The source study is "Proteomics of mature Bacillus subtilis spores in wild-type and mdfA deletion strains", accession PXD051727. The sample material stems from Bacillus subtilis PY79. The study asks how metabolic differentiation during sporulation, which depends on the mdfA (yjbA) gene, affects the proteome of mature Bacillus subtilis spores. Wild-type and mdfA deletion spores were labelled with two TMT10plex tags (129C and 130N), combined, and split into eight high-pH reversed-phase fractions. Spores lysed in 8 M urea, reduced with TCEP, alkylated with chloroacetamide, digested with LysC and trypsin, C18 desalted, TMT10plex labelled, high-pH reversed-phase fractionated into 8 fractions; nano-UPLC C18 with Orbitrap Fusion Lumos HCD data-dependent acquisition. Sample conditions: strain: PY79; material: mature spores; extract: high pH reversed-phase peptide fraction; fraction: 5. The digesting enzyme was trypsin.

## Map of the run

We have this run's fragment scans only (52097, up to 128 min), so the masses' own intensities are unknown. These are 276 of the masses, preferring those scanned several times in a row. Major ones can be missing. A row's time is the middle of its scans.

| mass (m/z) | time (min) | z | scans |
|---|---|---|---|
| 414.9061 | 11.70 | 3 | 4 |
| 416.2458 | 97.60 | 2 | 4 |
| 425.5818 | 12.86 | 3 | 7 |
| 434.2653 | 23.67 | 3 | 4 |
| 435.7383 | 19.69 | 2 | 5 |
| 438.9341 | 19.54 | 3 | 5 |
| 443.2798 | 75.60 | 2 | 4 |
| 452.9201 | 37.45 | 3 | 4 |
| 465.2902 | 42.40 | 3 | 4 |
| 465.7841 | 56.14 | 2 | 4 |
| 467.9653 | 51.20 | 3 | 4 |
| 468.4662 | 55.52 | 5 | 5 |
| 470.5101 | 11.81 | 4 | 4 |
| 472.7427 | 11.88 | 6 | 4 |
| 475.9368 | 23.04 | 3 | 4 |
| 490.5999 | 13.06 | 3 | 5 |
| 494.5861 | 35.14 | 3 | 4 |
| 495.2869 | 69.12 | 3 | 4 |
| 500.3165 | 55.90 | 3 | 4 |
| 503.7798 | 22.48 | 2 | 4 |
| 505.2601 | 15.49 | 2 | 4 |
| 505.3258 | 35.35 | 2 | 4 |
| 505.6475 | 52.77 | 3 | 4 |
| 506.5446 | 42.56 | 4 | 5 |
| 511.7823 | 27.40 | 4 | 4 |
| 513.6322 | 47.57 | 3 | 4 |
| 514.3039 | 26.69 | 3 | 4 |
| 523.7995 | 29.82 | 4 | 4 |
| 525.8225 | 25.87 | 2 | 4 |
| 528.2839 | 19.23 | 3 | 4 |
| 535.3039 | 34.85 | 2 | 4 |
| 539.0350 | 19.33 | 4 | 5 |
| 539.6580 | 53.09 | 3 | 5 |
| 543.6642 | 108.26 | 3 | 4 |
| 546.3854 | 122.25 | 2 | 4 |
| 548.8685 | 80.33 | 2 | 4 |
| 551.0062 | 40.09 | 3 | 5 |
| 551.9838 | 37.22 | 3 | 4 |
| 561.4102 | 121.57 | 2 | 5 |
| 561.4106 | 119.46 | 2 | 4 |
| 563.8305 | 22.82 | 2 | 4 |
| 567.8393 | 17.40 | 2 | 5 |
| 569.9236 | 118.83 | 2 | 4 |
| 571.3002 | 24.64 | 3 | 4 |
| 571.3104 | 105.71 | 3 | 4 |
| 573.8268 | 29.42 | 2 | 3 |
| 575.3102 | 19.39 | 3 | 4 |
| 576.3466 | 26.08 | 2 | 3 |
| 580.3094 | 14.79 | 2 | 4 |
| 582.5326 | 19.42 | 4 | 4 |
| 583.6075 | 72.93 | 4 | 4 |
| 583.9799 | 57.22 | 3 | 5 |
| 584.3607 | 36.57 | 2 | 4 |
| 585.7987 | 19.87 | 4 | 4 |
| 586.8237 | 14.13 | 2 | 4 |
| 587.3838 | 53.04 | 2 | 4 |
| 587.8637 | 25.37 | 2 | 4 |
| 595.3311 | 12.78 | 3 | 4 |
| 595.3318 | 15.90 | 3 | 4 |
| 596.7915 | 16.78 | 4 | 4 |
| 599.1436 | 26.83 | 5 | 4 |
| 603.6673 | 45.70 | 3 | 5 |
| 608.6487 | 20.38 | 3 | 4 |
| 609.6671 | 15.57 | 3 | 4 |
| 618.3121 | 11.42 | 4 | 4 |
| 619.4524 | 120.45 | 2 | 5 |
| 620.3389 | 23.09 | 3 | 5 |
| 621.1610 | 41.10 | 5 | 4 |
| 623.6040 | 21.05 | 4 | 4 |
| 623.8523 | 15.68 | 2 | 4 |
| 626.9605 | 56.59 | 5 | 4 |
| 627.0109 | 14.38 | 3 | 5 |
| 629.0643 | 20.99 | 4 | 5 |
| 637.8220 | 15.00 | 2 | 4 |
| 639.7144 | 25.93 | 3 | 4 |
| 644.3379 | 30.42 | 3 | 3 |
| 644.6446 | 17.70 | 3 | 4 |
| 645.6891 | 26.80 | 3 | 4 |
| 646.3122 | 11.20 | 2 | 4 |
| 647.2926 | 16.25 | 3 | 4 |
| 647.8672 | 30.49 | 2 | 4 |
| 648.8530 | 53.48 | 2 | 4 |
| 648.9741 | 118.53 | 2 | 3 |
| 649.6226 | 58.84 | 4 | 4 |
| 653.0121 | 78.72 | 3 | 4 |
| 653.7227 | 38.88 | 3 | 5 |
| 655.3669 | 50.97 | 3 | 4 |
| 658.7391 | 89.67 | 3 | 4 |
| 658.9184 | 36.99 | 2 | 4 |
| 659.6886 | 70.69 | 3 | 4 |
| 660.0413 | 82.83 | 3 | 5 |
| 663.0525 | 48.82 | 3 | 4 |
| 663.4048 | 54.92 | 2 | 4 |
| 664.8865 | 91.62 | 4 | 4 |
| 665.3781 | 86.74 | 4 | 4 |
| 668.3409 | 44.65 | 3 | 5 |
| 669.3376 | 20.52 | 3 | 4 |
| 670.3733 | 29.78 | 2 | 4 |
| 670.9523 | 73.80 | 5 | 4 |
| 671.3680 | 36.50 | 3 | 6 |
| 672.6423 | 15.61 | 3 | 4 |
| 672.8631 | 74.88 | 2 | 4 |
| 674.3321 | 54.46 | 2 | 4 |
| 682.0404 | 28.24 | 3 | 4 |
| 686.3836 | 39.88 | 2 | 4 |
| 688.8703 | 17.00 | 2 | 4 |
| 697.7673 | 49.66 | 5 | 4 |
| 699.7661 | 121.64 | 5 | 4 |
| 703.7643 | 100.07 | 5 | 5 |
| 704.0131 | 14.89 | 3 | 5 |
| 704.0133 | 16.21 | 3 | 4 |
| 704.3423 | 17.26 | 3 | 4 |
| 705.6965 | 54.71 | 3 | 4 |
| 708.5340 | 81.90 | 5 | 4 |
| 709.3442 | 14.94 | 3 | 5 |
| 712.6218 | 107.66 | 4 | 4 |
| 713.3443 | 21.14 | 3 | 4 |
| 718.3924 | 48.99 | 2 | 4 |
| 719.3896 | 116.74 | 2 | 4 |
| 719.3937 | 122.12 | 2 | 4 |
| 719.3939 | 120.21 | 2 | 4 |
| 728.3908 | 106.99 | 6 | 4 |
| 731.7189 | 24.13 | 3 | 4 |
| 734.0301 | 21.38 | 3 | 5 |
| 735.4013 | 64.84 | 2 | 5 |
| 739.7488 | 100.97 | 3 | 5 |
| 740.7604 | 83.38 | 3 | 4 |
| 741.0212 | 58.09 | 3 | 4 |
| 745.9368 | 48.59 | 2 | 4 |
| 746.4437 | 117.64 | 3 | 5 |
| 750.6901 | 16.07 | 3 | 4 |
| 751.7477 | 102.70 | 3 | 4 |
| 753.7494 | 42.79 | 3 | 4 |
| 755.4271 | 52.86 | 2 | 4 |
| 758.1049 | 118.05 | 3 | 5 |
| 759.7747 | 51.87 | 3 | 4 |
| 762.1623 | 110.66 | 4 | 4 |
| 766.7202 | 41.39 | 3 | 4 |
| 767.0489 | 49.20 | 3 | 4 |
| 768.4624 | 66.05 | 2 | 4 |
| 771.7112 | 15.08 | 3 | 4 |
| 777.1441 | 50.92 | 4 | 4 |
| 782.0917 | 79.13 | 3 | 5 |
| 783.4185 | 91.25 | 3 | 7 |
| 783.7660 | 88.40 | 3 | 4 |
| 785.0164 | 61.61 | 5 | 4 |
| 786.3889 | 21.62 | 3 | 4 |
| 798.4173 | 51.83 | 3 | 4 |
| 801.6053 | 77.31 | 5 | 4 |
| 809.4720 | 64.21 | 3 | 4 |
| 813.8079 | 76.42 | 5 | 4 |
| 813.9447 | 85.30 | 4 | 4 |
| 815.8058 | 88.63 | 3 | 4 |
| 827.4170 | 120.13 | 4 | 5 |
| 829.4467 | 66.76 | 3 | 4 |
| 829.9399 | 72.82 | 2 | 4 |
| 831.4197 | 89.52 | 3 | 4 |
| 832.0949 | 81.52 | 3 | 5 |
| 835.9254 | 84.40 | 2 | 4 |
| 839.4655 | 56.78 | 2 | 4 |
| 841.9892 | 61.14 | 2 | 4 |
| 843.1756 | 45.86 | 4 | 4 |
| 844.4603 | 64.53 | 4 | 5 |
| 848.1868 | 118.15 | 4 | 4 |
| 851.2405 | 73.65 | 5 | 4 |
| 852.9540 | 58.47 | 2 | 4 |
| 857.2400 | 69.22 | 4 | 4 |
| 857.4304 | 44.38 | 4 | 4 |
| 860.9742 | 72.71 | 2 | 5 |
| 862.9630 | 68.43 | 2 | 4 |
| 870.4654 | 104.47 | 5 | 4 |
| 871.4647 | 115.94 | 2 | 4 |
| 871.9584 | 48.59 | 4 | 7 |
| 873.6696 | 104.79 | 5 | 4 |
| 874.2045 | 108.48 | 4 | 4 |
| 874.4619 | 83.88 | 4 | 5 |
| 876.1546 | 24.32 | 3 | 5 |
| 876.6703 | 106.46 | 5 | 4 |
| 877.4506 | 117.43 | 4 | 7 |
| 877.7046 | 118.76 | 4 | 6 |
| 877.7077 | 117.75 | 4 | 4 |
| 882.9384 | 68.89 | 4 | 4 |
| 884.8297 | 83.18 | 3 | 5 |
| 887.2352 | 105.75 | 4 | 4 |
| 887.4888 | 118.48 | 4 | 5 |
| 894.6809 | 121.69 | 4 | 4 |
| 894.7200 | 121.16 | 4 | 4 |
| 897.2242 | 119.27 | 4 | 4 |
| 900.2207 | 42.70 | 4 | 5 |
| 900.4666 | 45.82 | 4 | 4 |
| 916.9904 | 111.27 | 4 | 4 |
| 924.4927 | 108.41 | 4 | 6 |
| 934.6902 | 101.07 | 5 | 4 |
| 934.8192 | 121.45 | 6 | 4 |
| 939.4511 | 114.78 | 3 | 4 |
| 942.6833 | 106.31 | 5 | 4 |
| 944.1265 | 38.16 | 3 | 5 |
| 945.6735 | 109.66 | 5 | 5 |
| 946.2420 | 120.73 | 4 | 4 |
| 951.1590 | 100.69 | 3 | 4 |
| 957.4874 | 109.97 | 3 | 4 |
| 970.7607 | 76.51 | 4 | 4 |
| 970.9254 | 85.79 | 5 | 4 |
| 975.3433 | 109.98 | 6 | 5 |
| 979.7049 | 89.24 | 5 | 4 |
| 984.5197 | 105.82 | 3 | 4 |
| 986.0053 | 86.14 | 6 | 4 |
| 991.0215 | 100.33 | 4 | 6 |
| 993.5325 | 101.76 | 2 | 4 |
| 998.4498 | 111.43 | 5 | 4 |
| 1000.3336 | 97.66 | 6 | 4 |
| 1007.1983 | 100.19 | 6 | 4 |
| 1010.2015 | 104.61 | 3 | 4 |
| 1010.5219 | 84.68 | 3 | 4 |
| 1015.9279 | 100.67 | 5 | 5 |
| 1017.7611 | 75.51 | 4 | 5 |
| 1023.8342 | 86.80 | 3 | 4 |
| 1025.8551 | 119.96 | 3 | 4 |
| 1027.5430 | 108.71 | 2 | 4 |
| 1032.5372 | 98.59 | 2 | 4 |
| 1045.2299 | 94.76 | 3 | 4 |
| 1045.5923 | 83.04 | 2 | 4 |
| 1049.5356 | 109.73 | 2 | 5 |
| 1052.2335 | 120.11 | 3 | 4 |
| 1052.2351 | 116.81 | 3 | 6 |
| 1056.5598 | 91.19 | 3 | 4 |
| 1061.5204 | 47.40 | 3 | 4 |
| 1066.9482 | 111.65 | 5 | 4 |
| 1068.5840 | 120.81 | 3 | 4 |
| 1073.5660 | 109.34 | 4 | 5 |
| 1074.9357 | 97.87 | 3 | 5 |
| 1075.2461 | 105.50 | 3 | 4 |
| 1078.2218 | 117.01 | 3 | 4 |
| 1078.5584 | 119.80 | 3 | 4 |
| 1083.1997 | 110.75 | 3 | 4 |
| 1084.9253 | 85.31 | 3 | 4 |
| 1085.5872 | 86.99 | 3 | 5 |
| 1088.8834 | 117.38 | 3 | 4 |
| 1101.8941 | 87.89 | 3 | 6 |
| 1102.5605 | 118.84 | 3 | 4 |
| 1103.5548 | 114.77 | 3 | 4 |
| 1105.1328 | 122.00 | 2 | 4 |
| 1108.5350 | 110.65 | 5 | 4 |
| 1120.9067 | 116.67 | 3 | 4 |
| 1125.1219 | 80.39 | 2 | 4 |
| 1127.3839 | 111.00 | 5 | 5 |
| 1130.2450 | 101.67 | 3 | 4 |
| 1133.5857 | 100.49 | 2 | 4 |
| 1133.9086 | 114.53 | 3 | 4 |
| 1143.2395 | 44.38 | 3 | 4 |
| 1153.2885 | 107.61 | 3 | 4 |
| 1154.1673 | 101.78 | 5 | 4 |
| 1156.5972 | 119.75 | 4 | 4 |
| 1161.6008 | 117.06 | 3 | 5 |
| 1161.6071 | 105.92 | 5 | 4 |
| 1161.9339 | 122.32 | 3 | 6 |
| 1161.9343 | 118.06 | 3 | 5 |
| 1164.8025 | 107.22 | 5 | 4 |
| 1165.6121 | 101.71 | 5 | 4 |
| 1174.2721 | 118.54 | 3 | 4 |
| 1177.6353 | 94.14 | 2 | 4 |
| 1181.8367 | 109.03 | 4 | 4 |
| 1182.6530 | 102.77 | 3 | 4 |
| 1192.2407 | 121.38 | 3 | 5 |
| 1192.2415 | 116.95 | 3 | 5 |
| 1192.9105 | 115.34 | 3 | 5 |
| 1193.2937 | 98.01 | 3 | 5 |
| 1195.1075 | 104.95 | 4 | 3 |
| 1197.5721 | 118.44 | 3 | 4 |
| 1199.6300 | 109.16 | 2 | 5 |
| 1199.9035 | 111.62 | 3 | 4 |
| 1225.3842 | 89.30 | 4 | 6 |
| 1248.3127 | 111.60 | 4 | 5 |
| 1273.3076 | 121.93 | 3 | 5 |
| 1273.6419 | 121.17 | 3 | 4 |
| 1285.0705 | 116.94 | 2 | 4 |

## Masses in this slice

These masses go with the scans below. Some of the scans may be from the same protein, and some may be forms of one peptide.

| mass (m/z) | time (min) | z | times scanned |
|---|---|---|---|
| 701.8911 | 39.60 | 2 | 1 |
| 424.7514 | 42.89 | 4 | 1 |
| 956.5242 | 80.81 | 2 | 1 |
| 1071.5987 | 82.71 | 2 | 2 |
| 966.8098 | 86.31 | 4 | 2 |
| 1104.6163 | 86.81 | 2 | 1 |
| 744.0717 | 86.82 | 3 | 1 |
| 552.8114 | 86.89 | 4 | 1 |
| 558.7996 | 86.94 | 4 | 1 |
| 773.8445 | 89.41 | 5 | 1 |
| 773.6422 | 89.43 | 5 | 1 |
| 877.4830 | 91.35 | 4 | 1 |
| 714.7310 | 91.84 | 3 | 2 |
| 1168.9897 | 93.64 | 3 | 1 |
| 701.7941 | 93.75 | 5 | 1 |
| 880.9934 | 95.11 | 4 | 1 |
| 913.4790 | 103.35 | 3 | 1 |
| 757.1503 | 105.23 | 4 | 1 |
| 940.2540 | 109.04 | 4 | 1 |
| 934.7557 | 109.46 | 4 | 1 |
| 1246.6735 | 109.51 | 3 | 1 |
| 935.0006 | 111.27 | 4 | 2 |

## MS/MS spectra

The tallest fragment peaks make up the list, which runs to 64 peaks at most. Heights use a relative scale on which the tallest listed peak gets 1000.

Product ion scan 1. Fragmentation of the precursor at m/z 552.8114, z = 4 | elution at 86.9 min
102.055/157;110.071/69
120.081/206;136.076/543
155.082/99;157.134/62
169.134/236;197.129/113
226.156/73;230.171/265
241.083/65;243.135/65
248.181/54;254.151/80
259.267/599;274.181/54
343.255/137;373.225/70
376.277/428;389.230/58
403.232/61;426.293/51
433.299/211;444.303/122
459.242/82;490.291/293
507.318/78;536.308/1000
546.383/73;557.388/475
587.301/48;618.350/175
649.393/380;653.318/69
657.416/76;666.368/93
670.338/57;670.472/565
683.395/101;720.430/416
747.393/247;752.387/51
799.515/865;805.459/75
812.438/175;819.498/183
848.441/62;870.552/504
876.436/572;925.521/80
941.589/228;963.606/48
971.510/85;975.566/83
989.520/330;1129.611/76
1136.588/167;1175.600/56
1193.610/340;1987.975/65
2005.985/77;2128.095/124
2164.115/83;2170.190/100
Fragment assignments: y2 at 536.308 | b5 at 876.436 | y1 at 376.277 | y4 at 720.430 | y3 at 649.393 | b8 at 1193.610 | b6 at 989.520 | b2 at 490.291 | intact tag at 230.171 | b4 at 747.393 | PV-CO internal at 169.134 | imm. F at 120.081 | y5 at 819.498 | b3 at 618.350 | b5-CH4SO at 812.438 | b7 at 1136.588 | imm. E at 102.055 | b1 at 343.255 | PV internal at 197.129 | b4-CH4SO at 683.395 | GP internal at 155.082 | b6-H2O at 971.510 | b6-CH4SO at 925.521 | GPV internal at 254.151 | b8-CH4SO at 1129.611 | EI internal at 243.135 | a5 at 848.441 | b8-H2O at 1175.600 | b2-CH4SO at 426.293
Top candidate: (tmt)-LM(ox)QEEIFGPVVAIC(cam)K(tmt) (confident)

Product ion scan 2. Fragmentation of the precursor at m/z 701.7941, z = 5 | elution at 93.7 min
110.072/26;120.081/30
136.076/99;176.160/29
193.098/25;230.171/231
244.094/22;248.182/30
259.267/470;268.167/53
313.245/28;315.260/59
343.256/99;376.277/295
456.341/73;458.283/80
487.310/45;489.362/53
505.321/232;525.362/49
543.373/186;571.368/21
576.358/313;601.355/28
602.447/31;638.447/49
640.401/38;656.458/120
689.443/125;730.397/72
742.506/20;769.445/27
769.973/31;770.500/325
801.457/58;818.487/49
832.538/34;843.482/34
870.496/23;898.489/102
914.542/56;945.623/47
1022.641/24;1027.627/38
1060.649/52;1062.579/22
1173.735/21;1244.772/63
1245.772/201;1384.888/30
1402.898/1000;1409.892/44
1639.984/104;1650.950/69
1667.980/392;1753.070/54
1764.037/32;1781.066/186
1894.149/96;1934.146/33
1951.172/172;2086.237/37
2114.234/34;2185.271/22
Fragment assignments: b11 at 1667.980 | b5 at 770.500 | y3 at 576.358 | y1 at 376.277 | y2 at 505.321 | intact tag at 230.171 | b12 at 1781.066 | b3 at 543.373 | b14 at 1951.172 | y4 at 689.443 | b4 at 656.458 | a11 at 1639.984 | PANK(tmt)EE internal at 898.489 | imm. Y at 136.076 | b1 at 343.256 | b13 at 1894.149 | b2 at 456.341 | NK(tmt)EE internal at 730.397 | b11-NH3 at 1650.950 | a1 at 315.260 | y5-NH3 at 801.457 | a12 at 1753.070 | b4-H2O at 638.447 | b3-H2O at 525.362 | y5 at 818.487 | y2-H2O at 487.310 | b9 at 1409.892 | PANK(tmt) internal at 640.401 | a15 at 2086.237 | b15 at 2114.234 | b14-NH3 at 1934.146 | b12-NH3 at 1764.037 | b10++ at 769.973 | NK(tmt)E internal at 601.355 | PANK(tmt)E internal at 769.445 | DQ internal at 244.094 | b16 at 2185.271 | a5 at 742.506
Top candidate: (tmt)-IISINPANK(tmt)EEIIGYASTADQELAEK(tmt) (confident)
Likely also present: (tmt)-IDLTELLK(tmt), charge 2, m/z 701.95; its peaks: b2 at 458.283 | y2 at 489.362 | b3 at 571.368 | y3 at 602.447 | y5 at 832.538 | b6 at 914.542 | y6 at 945.623 | b7 at 1027.627 | y7 at 1060.649

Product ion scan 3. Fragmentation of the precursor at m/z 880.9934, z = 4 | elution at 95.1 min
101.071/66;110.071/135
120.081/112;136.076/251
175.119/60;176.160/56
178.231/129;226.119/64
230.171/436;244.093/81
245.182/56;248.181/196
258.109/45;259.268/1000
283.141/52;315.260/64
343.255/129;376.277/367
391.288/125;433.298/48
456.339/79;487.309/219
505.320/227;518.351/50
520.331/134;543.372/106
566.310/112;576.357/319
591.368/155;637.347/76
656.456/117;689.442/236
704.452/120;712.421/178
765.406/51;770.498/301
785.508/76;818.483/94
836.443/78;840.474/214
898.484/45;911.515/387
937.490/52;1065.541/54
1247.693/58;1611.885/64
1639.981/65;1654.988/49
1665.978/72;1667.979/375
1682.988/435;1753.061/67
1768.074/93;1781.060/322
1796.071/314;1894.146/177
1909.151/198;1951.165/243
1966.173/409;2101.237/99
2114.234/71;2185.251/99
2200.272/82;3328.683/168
Fragment assignments: intact tag at 230.171 | y1 at 376.277 | y3 at 576.357 | b5 at 770.498 | imm. Y at 136.076 | y4 at 689.442 | y2 at 505.320 | y2-H2O at 487.309 | b1 at 343.255 | b4 at 656.456 | b3 at 543.372 | y5 at 818.483 | b2 at 456.339 | imm. Q at 101.071 | a1 at 315.260
Top candidate: (tmt)-IISINPSNK(tmt)EEIIGYASTADQELAEK(tmt) (probable)

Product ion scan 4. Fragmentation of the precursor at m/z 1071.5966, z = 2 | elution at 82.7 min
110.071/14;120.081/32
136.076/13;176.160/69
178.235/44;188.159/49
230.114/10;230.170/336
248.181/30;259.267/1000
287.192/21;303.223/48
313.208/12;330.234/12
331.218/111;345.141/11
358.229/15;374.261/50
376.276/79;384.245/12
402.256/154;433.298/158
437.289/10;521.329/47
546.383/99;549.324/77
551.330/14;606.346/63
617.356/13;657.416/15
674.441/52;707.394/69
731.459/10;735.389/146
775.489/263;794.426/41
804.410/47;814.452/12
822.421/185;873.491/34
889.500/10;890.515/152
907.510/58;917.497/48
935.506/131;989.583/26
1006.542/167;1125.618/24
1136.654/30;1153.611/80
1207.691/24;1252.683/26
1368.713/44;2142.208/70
Fragment assignments: intact tag at 230.170 | y5 at 775.489 | b6 at 822.421 | b8 at 1006.542 | y2 at 433.298 | b2 at 402.256 | y6 at 890.515 | b5 at 735.389 | b7 at 935.506 | b1 at 331.218 | y3 at 546.383 | b9 at 1153.611 | y1 at 376.276 | b3 at 549.324 | a5 at 707.394 | b4 at 606.346 | a7 at 907.510 | y4 at 674.441 | a2 at 374.261 | b7-H2O at 917.497 | a1 at 303.223 | a3 at 521.329 | b6-H2O at 804.410 | a6 at 794.426 | y6-NH3 at 873.491 | imm. F at 120.081 | y8 at 1136.654 | y7 at 989.583 | b10 at 1252.683 | y9 at 1207.691 | a9 at 1125.618 | y4-NH3 at 657.416 | b2-H2O at 384.245 | N(deam)TQ internal at 345.141 | TQ internal at 230.114
Top candidate: (tmt)-TAFGESLAFVN(deam)TQLGK(tmt) (confident)

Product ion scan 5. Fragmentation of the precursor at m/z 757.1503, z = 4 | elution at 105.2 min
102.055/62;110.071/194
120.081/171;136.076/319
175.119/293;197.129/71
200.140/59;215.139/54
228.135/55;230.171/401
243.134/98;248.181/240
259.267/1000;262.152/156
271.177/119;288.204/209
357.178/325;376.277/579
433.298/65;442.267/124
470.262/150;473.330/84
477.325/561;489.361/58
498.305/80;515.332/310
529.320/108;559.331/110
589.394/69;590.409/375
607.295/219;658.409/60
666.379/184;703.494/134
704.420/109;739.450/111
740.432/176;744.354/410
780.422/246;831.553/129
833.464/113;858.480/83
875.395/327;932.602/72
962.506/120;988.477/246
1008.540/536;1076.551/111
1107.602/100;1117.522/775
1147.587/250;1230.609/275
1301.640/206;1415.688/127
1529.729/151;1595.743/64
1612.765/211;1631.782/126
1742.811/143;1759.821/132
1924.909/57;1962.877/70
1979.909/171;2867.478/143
Fragment assignments: b7 at 1117.522 | y1 at 376.277 | y2 at 477.325 | b4 at 744.354 | intact tag at 230.171 | y3 at 590.409 | b5 at 875.395 | imm. Y at 136.076 | b8 at 1230.609 | b6 at 988.477 | b3 at 607.295 | b12-H2O at 1612.765 | b9 at 1301.640 | imm. H at 110.071 | b15 at 1979.909 | imm. F at 120.081 | b11 at 1529.729 | y4 at 703.494 | b13 at 1759.821 | y6 at 831.553 | b10 at 1415.688 | LE internal at 243.134 | y7 at 932.602 | LT-H2O internal at 197.129 | b15-NH3 at 1962.877 | imm. E at 102.055 | LT internal at 215.139
Top candidate: (tmt)-DFDHMLEIANNTEYGLTGALLTK(tmt) selected as M+1 (confident)

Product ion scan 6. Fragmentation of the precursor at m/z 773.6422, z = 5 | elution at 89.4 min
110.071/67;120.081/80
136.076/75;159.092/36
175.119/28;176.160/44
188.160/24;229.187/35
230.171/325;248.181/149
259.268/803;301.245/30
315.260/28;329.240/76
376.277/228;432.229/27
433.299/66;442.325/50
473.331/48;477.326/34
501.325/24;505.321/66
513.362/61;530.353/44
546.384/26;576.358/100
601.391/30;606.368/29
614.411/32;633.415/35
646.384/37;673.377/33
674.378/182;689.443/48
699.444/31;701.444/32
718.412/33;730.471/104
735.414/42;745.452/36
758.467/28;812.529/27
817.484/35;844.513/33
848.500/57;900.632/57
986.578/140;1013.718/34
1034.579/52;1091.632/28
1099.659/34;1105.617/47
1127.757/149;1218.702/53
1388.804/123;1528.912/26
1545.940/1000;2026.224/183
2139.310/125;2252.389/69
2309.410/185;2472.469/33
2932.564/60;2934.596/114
Fragment assignments: intact tag at 230.171 | y1 at 376.277 | b15 at 2309.410 | b12 at 2026.224 | AN(deam)K(tmt)E internal isotope at 674.378 | b6 at 1127.757 | b13 at 2139.310 | y3 at 576.358 | imm. Y at 136.076 | b14 at 2252.389 | y2 at 505.321 | b4 at 900.632 | y4 at 689.443 | b5 at 1013.718 | b16 at 2472.469 | AN(deam)K(tmt)E internal at 673.377
Top candidate: (tmt)-K(tmt)IISINPAN(deam)K(tmt)EEIIGYASTADQELAEK(tmt) selected as M+1 (probable)

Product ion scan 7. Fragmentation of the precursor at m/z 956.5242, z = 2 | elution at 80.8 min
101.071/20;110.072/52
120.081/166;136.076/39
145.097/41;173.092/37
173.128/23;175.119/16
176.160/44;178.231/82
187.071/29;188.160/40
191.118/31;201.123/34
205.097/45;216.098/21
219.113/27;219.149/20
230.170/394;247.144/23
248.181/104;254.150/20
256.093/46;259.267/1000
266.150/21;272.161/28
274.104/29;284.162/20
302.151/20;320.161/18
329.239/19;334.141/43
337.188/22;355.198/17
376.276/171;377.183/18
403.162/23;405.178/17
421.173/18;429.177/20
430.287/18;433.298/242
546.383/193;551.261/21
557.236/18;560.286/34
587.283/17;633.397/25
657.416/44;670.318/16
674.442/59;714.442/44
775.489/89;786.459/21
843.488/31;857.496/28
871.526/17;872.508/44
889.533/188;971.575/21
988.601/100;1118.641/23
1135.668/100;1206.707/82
Relative to scan 4, the neutral mass is about 230.14 Da lighter. The peaks in common include scan 4's y1, y2, y3, y4 and y5.
Fragment assignments: intact tag at 230.170 | y2 at 433.298 | y3 at 546.383 | y6 at 889.533 | y1 at 376.276 | imm. F at 120.081 | y8 at 1135.668 | y7 at 988.601 | y5 at 775.489 | y9 at 1206.707 | y4 at 674.442 | GES-H2O internal at 256.093 | y6-NH3 at 872.508 | y4-NH3 at 657.416 | FGE internal at 334.141 | a2 at 145.097 | b2 at 173.092 | GES internal at 274.104 | SLA internal at 272.161 | y8-NH3 at 1118.641 | y7-NH3 at 971.575 | imm. Q at 101.071 | SLA-H2O internal at 254.150 | b3-H2O at 302.151 | b3 at 320.161 | FGES internal at 421.173 | b4 at 377.183 | y6-H2O at 871.526 | AFGE internal at 405.178
Top candidate: TAFGESLAFVNTQLGK(tmt) (confident)

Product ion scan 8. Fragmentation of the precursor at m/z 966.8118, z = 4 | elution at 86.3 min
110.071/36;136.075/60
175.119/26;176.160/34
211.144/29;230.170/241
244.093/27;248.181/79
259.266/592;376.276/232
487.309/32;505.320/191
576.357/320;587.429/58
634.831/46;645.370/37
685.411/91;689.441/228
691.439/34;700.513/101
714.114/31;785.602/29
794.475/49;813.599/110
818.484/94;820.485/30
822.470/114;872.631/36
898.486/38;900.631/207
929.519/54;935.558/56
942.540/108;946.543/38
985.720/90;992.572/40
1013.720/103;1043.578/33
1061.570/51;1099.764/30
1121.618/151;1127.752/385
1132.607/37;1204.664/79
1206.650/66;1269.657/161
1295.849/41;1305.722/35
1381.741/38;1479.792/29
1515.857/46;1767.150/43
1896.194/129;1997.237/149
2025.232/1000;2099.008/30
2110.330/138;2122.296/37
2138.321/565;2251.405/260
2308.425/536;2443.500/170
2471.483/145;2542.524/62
Fragment assignments: b12 at 2025.232 | b13 at 2138.321 | b15 at 2308.425 | b6 at 1127.752 | y3 at 576.357 | b14 at 2251.405 | intact tag at 230.170 | y1 at 376.276 | y4 at 689.441 | b4 at 900.631 | y2 at 505.320 | a16 at 2443.500 | a12 at 1997.237 | b16 at 2471.483 | a13 at 2110.330 | b11 at 1896.194 | b3 at 813.599 | b5 at 1013.720 | b2 at 700.513 | y5 at 818.484 | a5 at 985.720 | b17 at 2542.524 | imm. Y at 136.075 | b1 at 587.429 | y6-NH3 at 929.519 | y7 at 1061.570 | b10 at 1767.150 | b8 at 1295.849 | y6 at 946.543 | PANK(tmt)EE internal at 898.486 | y8 at 1132.607 | a4 at 872.631 | y2-H2O at 487.309 | a6 at 1099.764 | a3 at 785.602 | DQ internal at 244.093
Top candidate: (tmt)-K(tmt)IISINPANK(tmt)EEIIGYASTADQELAEK(tmt) selected as M+2 (confident)

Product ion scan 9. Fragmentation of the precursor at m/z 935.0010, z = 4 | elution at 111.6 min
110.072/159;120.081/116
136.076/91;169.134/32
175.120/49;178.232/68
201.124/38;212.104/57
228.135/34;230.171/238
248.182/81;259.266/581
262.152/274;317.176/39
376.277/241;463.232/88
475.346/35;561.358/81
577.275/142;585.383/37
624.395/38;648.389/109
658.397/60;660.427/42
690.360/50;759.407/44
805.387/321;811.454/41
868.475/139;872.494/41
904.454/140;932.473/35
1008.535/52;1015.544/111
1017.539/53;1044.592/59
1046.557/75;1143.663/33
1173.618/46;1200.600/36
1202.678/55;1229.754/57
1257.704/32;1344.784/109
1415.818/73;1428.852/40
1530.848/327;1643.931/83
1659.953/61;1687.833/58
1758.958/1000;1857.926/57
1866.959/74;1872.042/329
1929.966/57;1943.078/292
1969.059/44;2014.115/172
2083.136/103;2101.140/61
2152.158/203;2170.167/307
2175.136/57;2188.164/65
Fragment assignments: b12 at 1758.958 | b13 at 1872.042 | b10 at 1530.848 | b17-H2O at 2170.167 | b14 at 1943.078 | y1 at 376.277 | intact tag at 230.171 | b15 at 2014.115 | y6 at 868.475 | imm. F at 120.081 | y7 at 1015.544 | b8 at 1344.784 | y4 at 648.389 | b16-H2O at 2083.136 | imm. Y at 136.076 | b11 at 1643.931 | y3 at 561.358 | b9 at 1415.818 | b17 at 2188.164 | b16 at 2101.140 | b4 at 658.397 | b7 at 1229.754 | y9 at 1173.618 | b6 at 872.494 | y5 at 811.454 | TV internal at 201.124
Top candidate: (tmt)-DTVLVDK(tmt)DADLDLAASSIVYSAFGYSGQK(tmt) selected as M+1 (confident)

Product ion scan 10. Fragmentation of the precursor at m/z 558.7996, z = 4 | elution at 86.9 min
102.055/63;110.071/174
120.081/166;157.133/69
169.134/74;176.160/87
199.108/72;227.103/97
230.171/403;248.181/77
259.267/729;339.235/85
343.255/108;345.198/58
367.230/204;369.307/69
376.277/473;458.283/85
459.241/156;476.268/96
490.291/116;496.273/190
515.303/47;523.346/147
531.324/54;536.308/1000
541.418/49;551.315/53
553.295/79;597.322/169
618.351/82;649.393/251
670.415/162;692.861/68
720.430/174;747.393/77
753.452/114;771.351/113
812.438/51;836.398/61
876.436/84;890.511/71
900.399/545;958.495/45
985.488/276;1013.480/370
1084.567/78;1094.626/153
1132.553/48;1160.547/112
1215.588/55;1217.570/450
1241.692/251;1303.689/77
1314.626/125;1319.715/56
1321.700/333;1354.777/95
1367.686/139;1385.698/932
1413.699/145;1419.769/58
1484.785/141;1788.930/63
Relative to scan 1, the neutral mass is about 23.95 Da heavier. Shared peaks include scan 1's b1, b2, b3, y1, y2, y3 and y4. Moved by the same mass: scan 1's b4 to 771.351, b5 to 900.399, b6 to 1013.480, b7 to 1160.547, b8 to 1217.570.
Fragment assignments: y2 at 536.308 | a10 at 1385.698 | b5 at 900.399 | y1 at 376.277 | b8 at 1217.570 | intact tag at 230.171 | b6 at 1013.480 | a6 at 985.488 | y3 at 649.393 | y4 at 720.430 | imm. F at 120.081 | b10 at 1413.699 | b9 at 1314.626 | b2 at 490.291 | b4 at 771.351 | b7 at 1160.547 | b1 at 343.255 | b3 at 618.351 | imm. E at 102.055 | b5-CH4SO at 836.398 | a7 at 1132.553
Top candidate: (tmt)-LM(ox)QEEIFGPVVAIC(cam)K(tmt) with an aluminium ion in place of three protons (+23.958 Da) (unlocalised) (probable)

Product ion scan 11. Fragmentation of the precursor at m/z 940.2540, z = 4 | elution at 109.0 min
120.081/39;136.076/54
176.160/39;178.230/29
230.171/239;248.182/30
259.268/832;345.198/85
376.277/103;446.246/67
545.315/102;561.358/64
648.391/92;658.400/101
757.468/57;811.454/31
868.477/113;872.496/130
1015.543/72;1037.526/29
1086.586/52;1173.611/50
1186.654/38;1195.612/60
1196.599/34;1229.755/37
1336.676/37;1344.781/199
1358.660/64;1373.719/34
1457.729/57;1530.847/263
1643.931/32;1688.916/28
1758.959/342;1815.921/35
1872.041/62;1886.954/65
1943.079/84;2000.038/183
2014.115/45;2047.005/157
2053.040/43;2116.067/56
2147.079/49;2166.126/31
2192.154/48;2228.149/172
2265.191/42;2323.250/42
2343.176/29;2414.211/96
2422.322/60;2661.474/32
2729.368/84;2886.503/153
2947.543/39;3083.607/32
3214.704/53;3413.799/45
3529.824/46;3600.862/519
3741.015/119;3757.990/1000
Fragment assignments: nothing assigned
Top candidate: no reliable match

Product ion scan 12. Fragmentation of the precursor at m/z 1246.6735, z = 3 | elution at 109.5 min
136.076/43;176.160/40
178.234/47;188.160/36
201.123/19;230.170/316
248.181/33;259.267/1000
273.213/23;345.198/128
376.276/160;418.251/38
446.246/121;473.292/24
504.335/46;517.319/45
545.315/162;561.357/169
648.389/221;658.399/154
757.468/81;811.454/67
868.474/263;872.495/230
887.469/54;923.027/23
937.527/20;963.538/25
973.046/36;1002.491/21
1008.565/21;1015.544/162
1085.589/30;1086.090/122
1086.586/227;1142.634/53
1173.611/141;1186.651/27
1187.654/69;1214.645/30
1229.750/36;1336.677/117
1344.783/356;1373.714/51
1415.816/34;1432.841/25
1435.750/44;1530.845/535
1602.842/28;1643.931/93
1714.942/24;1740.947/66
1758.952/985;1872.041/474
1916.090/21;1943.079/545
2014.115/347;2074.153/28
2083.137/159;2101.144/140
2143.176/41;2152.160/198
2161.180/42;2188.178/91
Fragment assignments: b12 at 1758.952 | b14 at 1943.079 | b10 at 1530.845 | b13 at 1872.041 | b8 at 1344.783 | b15 at 2014.115 | intact tag at 230.170 | y6 at 868.474 | b6 at 872.495 | y8 at 1086.586 | y4 at 648.389 | y3 at 561.357 | b3 at 545.315 | y7 at 1015.544 | y1 at 376.276 | b16-H2O at 2083.137 | b4 at 658.399 | y9 at 1173.611 | b16 at 2101.144 | b1 at 345.198 | b17-NH3++ at 1086.090 | b2 at 446.246 | y10 at 1336.677 | b11 at 1643.931 | b17 at 2188.178 | b5 at 757.468 | y5 at 811.454 | b12-H2O at 1740.947 | y2 at 504.335 | a3 at 517.319 | y11 at 1435.750 | imm. Y at 136.076 | a2 at 418.251 | b7 at 1229.750 | b9 at 1415.816 | b17-H2O++ at 1085.589 | b14-NH3++ at 963.538 | DK(tmt) internal at 473.292 | TV internal at 201.123
Top candidate: (tmt)-DTVLVDK(tmt)DADLDLAASSIVYSAFGYSGQK(tmt) selected as M+2 (confident)

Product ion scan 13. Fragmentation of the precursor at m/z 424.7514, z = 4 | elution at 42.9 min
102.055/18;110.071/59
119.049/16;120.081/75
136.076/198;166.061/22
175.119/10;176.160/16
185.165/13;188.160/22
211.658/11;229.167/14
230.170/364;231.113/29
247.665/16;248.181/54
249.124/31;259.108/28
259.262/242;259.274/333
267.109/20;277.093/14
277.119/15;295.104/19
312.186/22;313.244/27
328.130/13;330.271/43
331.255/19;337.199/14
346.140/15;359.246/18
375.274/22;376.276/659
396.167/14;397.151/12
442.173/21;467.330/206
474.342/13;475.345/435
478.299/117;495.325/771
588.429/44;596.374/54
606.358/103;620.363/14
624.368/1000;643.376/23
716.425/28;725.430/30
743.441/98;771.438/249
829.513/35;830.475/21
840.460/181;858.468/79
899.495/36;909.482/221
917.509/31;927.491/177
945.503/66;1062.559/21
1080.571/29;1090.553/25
Fragment assignments: b3 at 624.368 | b2 at 495.325 | y1 at 376.276 | y2 at 475.345 | intact tag at 230.170 | b4 at 771.438 | a2 at 467.330 | imm. Y at 136.076 | b5-H2O at 840.460 | b6-H2O at 927.491 | b2-NH3 at 478.299 | b3-H2O at 606.358 | a4 at 743.441 | b5 at 858.468 | imm. F at 120.081 | b6 at 945.503 | imm. H at 110.071 | a3 at 596.374 | y3 at 588.429 | a1 at 330.271 | EF-CO internal at 249.124 | a6 at 917.509 | EF-H2O internal at 259.108 | b7-H2O at 1090.553 | a5 at 830.475 | HE internal at 267.109 | imm. E at 102.055 | y1-NH3 at 359.246 | EF internal at 277.119
Top candidate: K(tmt)HEFSSYLVK(tmt) (confident)

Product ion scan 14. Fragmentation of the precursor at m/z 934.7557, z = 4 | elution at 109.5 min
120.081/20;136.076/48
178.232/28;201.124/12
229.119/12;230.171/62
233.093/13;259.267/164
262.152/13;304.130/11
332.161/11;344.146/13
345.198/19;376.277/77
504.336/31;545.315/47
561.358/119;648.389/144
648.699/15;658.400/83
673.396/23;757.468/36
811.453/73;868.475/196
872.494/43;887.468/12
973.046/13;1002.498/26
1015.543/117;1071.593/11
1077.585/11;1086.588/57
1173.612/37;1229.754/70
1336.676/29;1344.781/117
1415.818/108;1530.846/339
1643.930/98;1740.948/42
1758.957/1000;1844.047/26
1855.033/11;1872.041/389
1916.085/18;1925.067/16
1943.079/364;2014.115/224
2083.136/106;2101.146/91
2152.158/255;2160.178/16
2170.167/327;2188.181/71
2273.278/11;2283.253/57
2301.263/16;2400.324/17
Fragment assignments: b12 at 1758.957 | b13 at 1872.041 | b14 at 1943.079 | b10 at 1530.846 | b17-H2O at 2170.167 | b15 at 2014.115 | y6 at 868.475 | y4 at 648.389 | y3 at 561.358 | y7 at 1015.543 | b8 at 1344.781 | b9 at 1415.818 | b16-H2O at 2083.136 | b11 at 1643.930 | b16 at 2101.146 | b4 at 658.400 | y1 at 376.277 | y5 at 811.453 | b17 at 2188.181 | b7 at 1229.754 | intact tag at 230.171 | b18-H2O at 2283.253 | y8 at 1086.588 | imm. Y at 136.076 | b3 at 545.315 | b6 at 872.494 | b12-H2O at 1740.948 | y9 at 1173.612 | b5 at 757.468 | y2 at 504.336 | y10 at 1336.676 | a13 at 1844.047 | imm. F at 120.081 | b1 at 345.198 | b19 at 2400.324 | b14-H2O at 1925.067 | a17 at 2160.178 | b18 at 2301.263 | DLD internal at 344.146 | DL internal at 229.119 | TV internal at 201.124 | a18 at 2273.278
Top candidate: (tmt)-DTVLVDK(tmt)DADLDLAASSIVYSAFGYSGQK(tmt) (confident)

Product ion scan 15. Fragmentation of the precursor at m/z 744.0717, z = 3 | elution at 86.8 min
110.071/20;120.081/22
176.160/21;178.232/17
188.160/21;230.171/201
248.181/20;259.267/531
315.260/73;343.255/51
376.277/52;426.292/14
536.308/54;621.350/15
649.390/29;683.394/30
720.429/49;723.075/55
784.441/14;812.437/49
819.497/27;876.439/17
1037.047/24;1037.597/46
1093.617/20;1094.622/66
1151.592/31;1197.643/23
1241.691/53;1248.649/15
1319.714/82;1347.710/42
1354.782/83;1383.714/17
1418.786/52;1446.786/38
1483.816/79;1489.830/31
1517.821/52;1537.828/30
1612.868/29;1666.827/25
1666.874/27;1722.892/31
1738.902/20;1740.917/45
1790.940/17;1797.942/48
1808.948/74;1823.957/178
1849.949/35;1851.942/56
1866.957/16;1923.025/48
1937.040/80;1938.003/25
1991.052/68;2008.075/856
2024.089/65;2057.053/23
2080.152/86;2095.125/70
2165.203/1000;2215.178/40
Fragment assignments: nothing assigned
Top candidate: none found

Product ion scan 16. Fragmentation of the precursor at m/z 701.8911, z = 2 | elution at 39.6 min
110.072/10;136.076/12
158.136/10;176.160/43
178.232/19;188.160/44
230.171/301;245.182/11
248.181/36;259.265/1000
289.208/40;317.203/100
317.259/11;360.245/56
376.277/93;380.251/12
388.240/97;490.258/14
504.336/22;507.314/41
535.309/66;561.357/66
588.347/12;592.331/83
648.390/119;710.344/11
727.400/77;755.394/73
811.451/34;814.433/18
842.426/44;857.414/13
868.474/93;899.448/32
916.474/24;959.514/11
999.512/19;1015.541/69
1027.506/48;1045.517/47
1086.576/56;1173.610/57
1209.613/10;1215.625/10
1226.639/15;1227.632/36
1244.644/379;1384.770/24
Against scan 14, this peptide measures about 2333.23 Da lighter. Recurring here: that scan's y1, y2, y3, y4, y5, y6, y7 and y8.
Fragment assignments: intact tag at 230.171 | y4 at 648.390 | b1 at 317.203 | b2 at 388.240 | y6 at 868.474 | y1 at 376.277 | b4 at 592.331 | a5 at 727.400 | b5 at 755.394 | y7 at 1015.541 | y3 at 561.357 | b3 at 535.309 | a2 at 360.245 | y8 at 1086.576 | b8 at 1027.506 | b6 at 842.426 | a3 at 507.314 | a1 at 289.208 | y5 at 811.451 | b7 at 899.448 | y2 at 504.336 | a8 at 999.512 | a6 at 814.433 | imm. Y at 136.076
Top candidate: (tmt)-SAFGYSGQK(tmt) (confident)

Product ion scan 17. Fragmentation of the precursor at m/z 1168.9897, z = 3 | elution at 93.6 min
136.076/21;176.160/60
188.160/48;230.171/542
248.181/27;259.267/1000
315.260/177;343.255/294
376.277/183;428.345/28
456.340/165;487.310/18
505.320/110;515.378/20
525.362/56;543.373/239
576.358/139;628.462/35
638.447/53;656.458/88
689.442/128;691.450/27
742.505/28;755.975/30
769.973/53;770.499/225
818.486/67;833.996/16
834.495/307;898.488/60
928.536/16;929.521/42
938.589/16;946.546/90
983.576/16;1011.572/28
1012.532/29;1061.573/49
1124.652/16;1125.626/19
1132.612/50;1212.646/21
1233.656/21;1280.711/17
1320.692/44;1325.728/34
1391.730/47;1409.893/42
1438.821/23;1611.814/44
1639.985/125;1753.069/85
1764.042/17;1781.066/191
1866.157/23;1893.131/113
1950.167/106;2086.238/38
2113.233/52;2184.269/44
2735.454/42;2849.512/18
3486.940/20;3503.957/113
The same neutral mass as scan 2, in a different charge state and at about the same time. Recurring here: that scan's b9, b10++, b12, y1, y2, y3, y4 and y5.
Fragment assignments: intact tag at 230.171 | b11++ at 834.495 | b1 at 343.255 | b3 at 543.373 | b5 at 770.499 | b12 at 1781.066 | y1 at 376.277 | a1 at 315.260 | b2 at 456.340 | y3 at 576.358 | y4 at 689.442 | y2 at 505.320 | y6 at 946.546 | b4 at 656.458 | a12 at 1753.069 | y5 at 818.486 | PANK(tmt)EE internal at 898.488 | b3-H2O at 525.362 | b10++ at 769.973 | b4-H2O at 638.447 | y8 at 1132.612 | y7 at 1061.573 | y11 at 1391.730 | y10 at 1320.692 | y13 at 1611.814 | y21 at 2735.454 | y6-NH3 at 929.521 | b9 at 1409.893 | a4 at 628.462 | a5 at 742.505 | a2 at 428.345 | y9 at 1233.656 | imm. Y at 136.076 | a3 at 515.378 | y2-H2O at 487.310 | y22 at 2849.512 | b12-NH3 at 1764.042 | y6-H2O at 928.536 | b7 at 938.589
Top candidate: (tmt)-IISINPANK(tmt)EEIIGYASTADQELAEK(tmt) (confident)

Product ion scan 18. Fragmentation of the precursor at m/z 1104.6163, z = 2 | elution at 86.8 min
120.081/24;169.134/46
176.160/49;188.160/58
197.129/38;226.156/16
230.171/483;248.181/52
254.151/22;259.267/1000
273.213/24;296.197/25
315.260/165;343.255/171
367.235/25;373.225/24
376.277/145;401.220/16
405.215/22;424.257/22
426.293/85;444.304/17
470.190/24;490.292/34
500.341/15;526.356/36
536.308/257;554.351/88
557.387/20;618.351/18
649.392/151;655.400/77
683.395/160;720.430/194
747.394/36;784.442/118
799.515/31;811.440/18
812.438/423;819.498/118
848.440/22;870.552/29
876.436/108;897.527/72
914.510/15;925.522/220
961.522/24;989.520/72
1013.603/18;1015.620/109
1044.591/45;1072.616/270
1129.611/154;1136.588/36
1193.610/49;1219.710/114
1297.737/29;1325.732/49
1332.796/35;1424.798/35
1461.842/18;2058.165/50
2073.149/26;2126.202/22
The same neutral mass as scan 1, in a different charge state and at about the same time. The peaks in common include scan 1's b6, b7, b8, y1, y2, y3, y4 and y5.
Fragment assignments: intact tag at 230.171 | b5-CH4SO at 812.438 | p-CH4SO++ at 1072.616 | y2 at 536.308 | b6-CH4SO at 925.522 | y4 at 720.430 | b1 at 343.255 | a1 at 315.260 | b4-CH4SO at 683.395 | b8-CH4SO at 1129.611 | y3 at 649.392 | y1 at 376.277 | y5 at 819.498 | y9 at 1219.710 | y7 at 1015.620 | b5 at 876.436 | b3-CH4SO at 554.351 | b2-CH4SO at 426.293 | b6 at 989.520 | b8 at 1193.610 | b10-CH4SO at 1325.732 | b4 at 747.394 | b7 at 1136.588 | y10 at 1332.796 | b11-CH4SO at 1424.798 | b2 at 490.292 | PVV internal at 296.197 | PVVA internal at 367.235 | a6 at 961.522 | imm. F at 120.081 | GPV internal at 254.151 | a5 at 848.440 | b3 at 618.351 | y11 at 1461.842 | FGPV internal at 401.220
Top candidate: (tmt)-LM(ox)QEEIFGPVVAIC(cam)K(tmt) (confident)

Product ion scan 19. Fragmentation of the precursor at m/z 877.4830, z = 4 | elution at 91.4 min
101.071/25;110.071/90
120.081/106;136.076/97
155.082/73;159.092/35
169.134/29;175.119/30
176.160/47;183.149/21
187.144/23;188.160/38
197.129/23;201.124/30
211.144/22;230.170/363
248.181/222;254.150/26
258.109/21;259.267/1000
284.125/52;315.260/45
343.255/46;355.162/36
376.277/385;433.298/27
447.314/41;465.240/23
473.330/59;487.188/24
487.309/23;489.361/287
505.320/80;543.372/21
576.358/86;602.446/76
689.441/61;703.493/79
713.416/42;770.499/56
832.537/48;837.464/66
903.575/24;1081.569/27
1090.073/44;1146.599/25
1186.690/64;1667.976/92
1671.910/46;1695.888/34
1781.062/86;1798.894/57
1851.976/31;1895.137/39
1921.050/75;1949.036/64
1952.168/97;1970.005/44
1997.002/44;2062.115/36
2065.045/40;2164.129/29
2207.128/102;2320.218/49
Fragment assignments: y1 at 376.277 | intact tag at 230.170 | imm. Y at 136.076 | b11 at 1667.976 | y3 at 576.358 | b12 at 1781.062 | y2 at 505.320 | y4 at 689.441 | b5 at 770.499 | b1 at 343.255 | a1 at 315.260 | y2-H2O at 487.309 | b3 at 543.372
Top candidate: (tmt)-IISINPANK(tmt)EEIIGYASTADQ(deam)ELAEK(tmt) selected as M+1 (possible); else (tmt)-IISINPAN(deam)K(tmt)EEIIGYASTADQELAEK(tmt) selected as M+1 (unlikely)

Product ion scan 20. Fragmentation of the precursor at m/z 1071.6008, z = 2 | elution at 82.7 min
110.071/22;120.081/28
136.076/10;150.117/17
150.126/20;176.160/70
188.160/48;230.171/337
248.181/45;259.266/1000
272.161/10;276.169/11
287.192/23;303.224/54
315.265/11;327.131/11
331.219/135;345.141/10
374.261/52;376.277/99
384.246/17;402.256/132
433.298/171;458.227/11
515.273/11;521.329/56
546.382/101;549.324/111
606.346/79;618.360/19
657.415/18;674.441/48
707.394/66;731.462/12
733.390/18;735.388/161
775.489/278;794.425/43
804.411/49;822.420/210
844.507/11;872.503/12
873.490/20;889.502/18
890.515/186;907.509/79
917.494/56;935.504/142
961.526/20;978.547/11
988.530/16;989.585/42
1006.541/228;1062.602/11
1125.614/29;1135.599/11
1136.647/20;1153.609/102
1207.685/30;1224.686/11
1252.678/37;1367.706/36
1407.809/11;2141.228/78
The same precursor as scan 4 and at about the same time. The peaks in common include that scan's y2, y3, y4, y5, y6, y7, y8 and y9.
Fragment assignments: intact tag at 230.171 | y5 at 775.489 | b8 at 1006.541 | b6 at 822.420 | y6 at 890.515 | y2 at 433.298 | b5 at 735.388 | b7 at 935.504 | b1 at 331.219 | b2 at 402.256 | b3 at 549.324 | b9 at 1153.609 | y3 at 546.382 | y1 at 376.277 | a7 at 907.509 | b4 at 606.346 | a5 at 707.394 | a3 at 521.329 | b7-H2O at 917.494 | a1 at 303.224 | a2 at 374.261 | b6-H2O at 804.411 | y4 at 674.441 | a6 at 794.425 | y7 at 989.585 | b10 at 1252.678 | b11 at 1367.706 | y9 at 1207.685 | a9 at 1125.614 | imm. F at 120.081 | y8 at 1136.647 | y6-NH3 at 873.490 | y4-NH3 at 657.415 | b2-H2O at 384.246 | b8-H2O at 988.530 | y6-H2O at 872.503 | a10 at 1224.686 | N(deam)TQ-H2O internal at 327.131 | b9-H2O at 1135.599 | y11 at 1407.809 | p-H2O++ at 1062.602 | N(deam)TQL internal at 458.227 | a8 at 978.547 | N(deam)TQ internal at 345.141 | SLA internal at 272.161
Top candidate: (tmt)-TAFGESLAFVN(deam)TQLGK(tmt) (confident)

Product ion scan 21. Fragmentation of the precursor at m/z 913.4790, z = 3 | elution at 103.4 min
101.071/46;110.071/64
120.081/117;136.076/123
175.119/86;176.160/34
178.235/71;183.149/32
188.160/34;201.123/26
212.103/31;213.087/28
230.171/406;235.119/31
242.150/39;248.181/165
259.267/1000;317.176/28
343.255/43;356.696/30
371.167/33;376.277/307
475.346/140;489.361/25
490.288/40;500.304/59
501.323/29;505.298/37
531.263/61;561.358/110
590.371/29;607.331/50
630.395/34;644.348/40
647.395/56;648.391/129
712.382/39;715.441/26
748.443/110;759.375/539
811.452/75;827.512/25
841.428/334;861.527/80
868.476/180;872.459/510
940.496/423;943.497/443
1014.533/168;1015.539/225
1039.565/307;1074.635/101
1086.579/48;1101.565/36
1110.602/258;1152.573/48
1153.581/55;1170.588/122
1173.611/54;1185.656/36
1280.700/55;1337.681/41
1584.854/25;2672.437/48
Fragment assignments: b5 at 759.375 | b6 at 872.459 | b7 at 943.497 | intact tag at 230.171 | y1 at 376.277 | y7 at 1015.539 | y6 at 868.476 | b8 at 1014.533 | y4 at 648.391 | imm. Y at 136.076 | b10-H2O at 1170.588 | imm. F at 120.081 | y3 at 561.358 | y5 at 811.452 | b3 at 531.263 | y9 at 1173.611 | y8 at 1086.579 | imm. Q at 101.071 | b4 at 644.348 | b9 at 1101.565 | SI internal at 201.123
Top candidate: (tmt)-DADLDLAASSIVYSAFGYSGQK(tmt) selected as M+2 (confident)

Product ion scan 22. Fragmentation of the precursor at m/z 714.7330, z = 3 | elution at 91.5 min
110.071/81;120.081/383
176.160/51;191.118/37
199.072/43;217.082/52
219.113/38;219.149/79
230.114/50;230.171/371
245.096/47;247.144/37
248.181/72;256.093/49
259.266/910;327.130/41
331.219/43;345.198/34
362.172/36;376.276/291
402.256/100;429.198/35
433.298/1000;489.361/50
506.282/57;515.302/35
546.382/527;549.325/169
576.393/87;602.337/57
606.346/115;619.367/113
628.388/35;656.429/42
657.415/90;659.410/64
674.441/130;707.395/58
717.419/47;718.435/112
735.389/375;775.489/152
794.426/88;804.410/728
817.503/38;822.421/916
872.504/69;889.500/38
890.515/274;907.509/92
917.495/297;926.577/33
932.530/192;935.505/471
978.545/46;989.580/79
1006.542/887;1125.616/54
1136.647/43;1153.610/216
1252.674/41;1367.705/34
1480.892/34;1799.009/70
Same neutral mass as scan 4, at another charge, but 9 min later. Recurring here: scan 4's y1, y2, y3, y4, y5, y6, y7 and y8.
Fragment assignments: y2 at 433.298 | b6 at 822.421 | b8 at 1006.542 | b6-H2O at 804.410 | y3 at 546.382 | b7 at 935.505 | imm. F at 120.081 | b5 at 735.389 | intact tag at 230.171 | b7-H2O at 917.495 | y1 at 376.276 | y6 at 890.515 | b9 at 1153.610 | b3 at 549.325 | y5 at 775.489 | y4 at 674.441 | b4 at 606.346 | b2 at 402.256 | a7 at 907.509 | y4-NH3 at 657.415 | a6 at 794.426 | y7 at 989.580 | FV-CO internal at 219.149 | y6-H2O at 872.504 | a5 at 707.395 | a9 at 1125.616 | ES internal at 217.082 | TQ internal at 230.114 | a8 at 978.545 | b1 at 331.219 | ES-H2O internal at 199.072 | y8 at 1136.647 | y4-H2O at 656.429 | b10 at 1252.674 | AF internal at 219.113 | AF-CO internal at 191.118 | FV internal at 247.144 | FVN(deam) internal at 362.172 | b11 at 1367.705
Top candidate: (tmt)-TAFGESLAFVN(deam)TQLGK(tmt) (confident)

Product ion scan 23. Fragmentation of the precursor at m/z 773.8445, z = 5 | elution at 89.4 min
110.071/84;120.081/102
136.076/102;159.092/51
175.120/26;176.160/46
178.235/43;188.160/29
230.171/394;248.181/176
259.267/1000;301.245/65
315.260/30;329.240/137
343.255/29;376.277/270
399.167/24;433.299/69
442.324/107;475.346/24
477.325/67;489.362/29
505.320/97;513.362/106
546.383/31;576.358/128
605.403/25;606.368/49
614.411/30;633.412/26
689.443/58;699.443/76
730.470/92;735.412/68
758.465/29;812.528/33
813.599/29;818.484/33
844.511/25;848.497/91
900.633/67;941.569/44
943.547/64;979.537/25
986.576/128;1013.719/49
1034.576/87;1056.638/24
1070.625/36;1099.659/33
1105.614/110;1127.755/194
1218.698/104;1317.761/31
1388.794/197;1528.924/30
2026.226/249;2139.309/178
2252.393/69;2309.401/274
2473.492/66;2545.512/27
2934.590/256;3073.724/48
Fragment assignments: intact tag at 230.171 | b15 at 2309.401 | y1 at 376.277 | b12 at 2026.226 | b6 at 1127.755 | b13 at 2139.309 | y3 at 576.358 | imm. Y at 136.076 | y2 at 505.320 | b14 at 2252.393 | b4 at 900.633 | y4 at 689.443 | b5 at 1013.719 | y5 at 818.484 | b3 at 813.599
Top candidate: (tmt)-K(tmt)IISINPAN(deam)K(tmt)EEIIGYASTADQELAEK(tmt) selected as M+2 (probable)

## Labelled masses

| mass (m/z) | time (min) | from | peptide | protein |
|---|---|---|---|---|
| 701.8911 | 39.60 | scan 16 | (tmt)-SAFGYSGQK(tmt) | rocA |
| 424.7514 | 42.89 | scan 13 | K(tmt)HEFSSYLVK(tmt) | rocA |
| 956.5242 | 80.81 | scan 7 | TAFGESLAFVNTQLGK(tmt) | rocA |
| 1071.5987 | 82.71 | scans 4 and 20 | (tmt)-TAFGESLAFVN(deam)TQLGK(tmt) | rocA |
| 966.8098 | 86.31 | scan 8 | (tmt)-K(tmt)IISINPANK(tmt)EEIIGYASTADQELAEK(tmt) selected as M+2 | rocA |
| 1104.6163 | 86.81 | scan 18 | (tmt)-LM(ox)QEEIFGPVVAIC(cam)K(tmt) | rocA |
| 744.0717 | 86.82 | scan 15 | unassigned | - |
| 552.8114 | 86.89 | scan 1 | (tmt)-LM(ox)QEEIFGPVVAIC(cam)K(tmt) | rocA |
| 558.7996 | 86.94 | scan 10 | (tmt)-LM(ox)QEEIFGPVVAIC(cam)K(tmt) and an aluminium ion in place of three protons (+23.958 Da), position not fixed by the fragments | rocA |
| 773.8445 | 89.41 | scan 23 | (tmt)-K(tmt)IISINPAN(deam)K(tmt)EEIIGYASTADQELAEK(tmt) selected as M+2 | rocA |
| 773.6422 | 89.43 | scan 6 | (tmt)-K(tmt)IISINPAN(deam)K(tmt)EEIIGYASTADQELAEK(tmt) selected as M+1 | rocA |
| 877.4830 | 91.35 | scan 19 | (tmt)-IISINPANK(tmt)EEIIGYASTADQ(deam)ELAEK(tmt) selected as M+1 (only a guess) | rocA, if the peptide is right |
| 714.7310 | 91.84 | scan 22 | (tmt)-TAFGESLAFVN(deam)TQLGK(tmt) | rocA |
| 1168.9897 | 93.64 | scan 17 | (tmt)-IISINPANK(tmt)EEIIGYASTADQELAEK(tmt) | rocA |
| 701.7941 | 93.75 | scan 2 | (tmt)-IISINPANK(tmt)EEIIGYASTADQELAEK(tmt) | rocA |
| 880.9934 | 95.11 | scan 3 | (tmt)-IISINPSNK(tmt)EEIIGYASTADQELAEK(tmt) | a variant or close relative of rocA |
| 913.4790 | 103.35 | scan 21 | (tmt)-DADLDLAASSIVYSAFGYSGQK(tmt) selected as M+2 | rocA |
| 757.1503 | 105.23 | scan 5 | (tmt)-DFDHMLEIANNTEYGLTGALLTK(tmt) selected as M+1 | rocA |
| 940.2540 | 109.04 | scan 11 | unassigned | - |
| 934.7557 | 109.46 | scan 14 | (tmt)-DTVLVDK(tmt)DADLDLAASSIVYSAFGYSGQK(tmt) | rocA |
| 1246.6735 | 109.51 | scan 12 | (tmt)-DTVLVDK(tmt)DADLDLAASSIVYSAFGYSGQK(tmt) selected as M+2 | rocA |
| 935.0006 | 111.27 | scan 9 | (tmt)-DTVLVDK(tmt)DADLDLAASSIVYSAFGYSGQK(tmt) selected as M+1 | rocA |

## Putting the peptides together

- Scans 1, 2, 3, 4, 5, 6, 7, 8, 9, 10, 12, 13, 14, 16, 17, 18, 20, 21, 22 and 23: 10 peptides of 1-pyrroline-5-carboxylate dehydrogenase (rocA, P39634) or of its close relatives. Scan 19 may belong here too.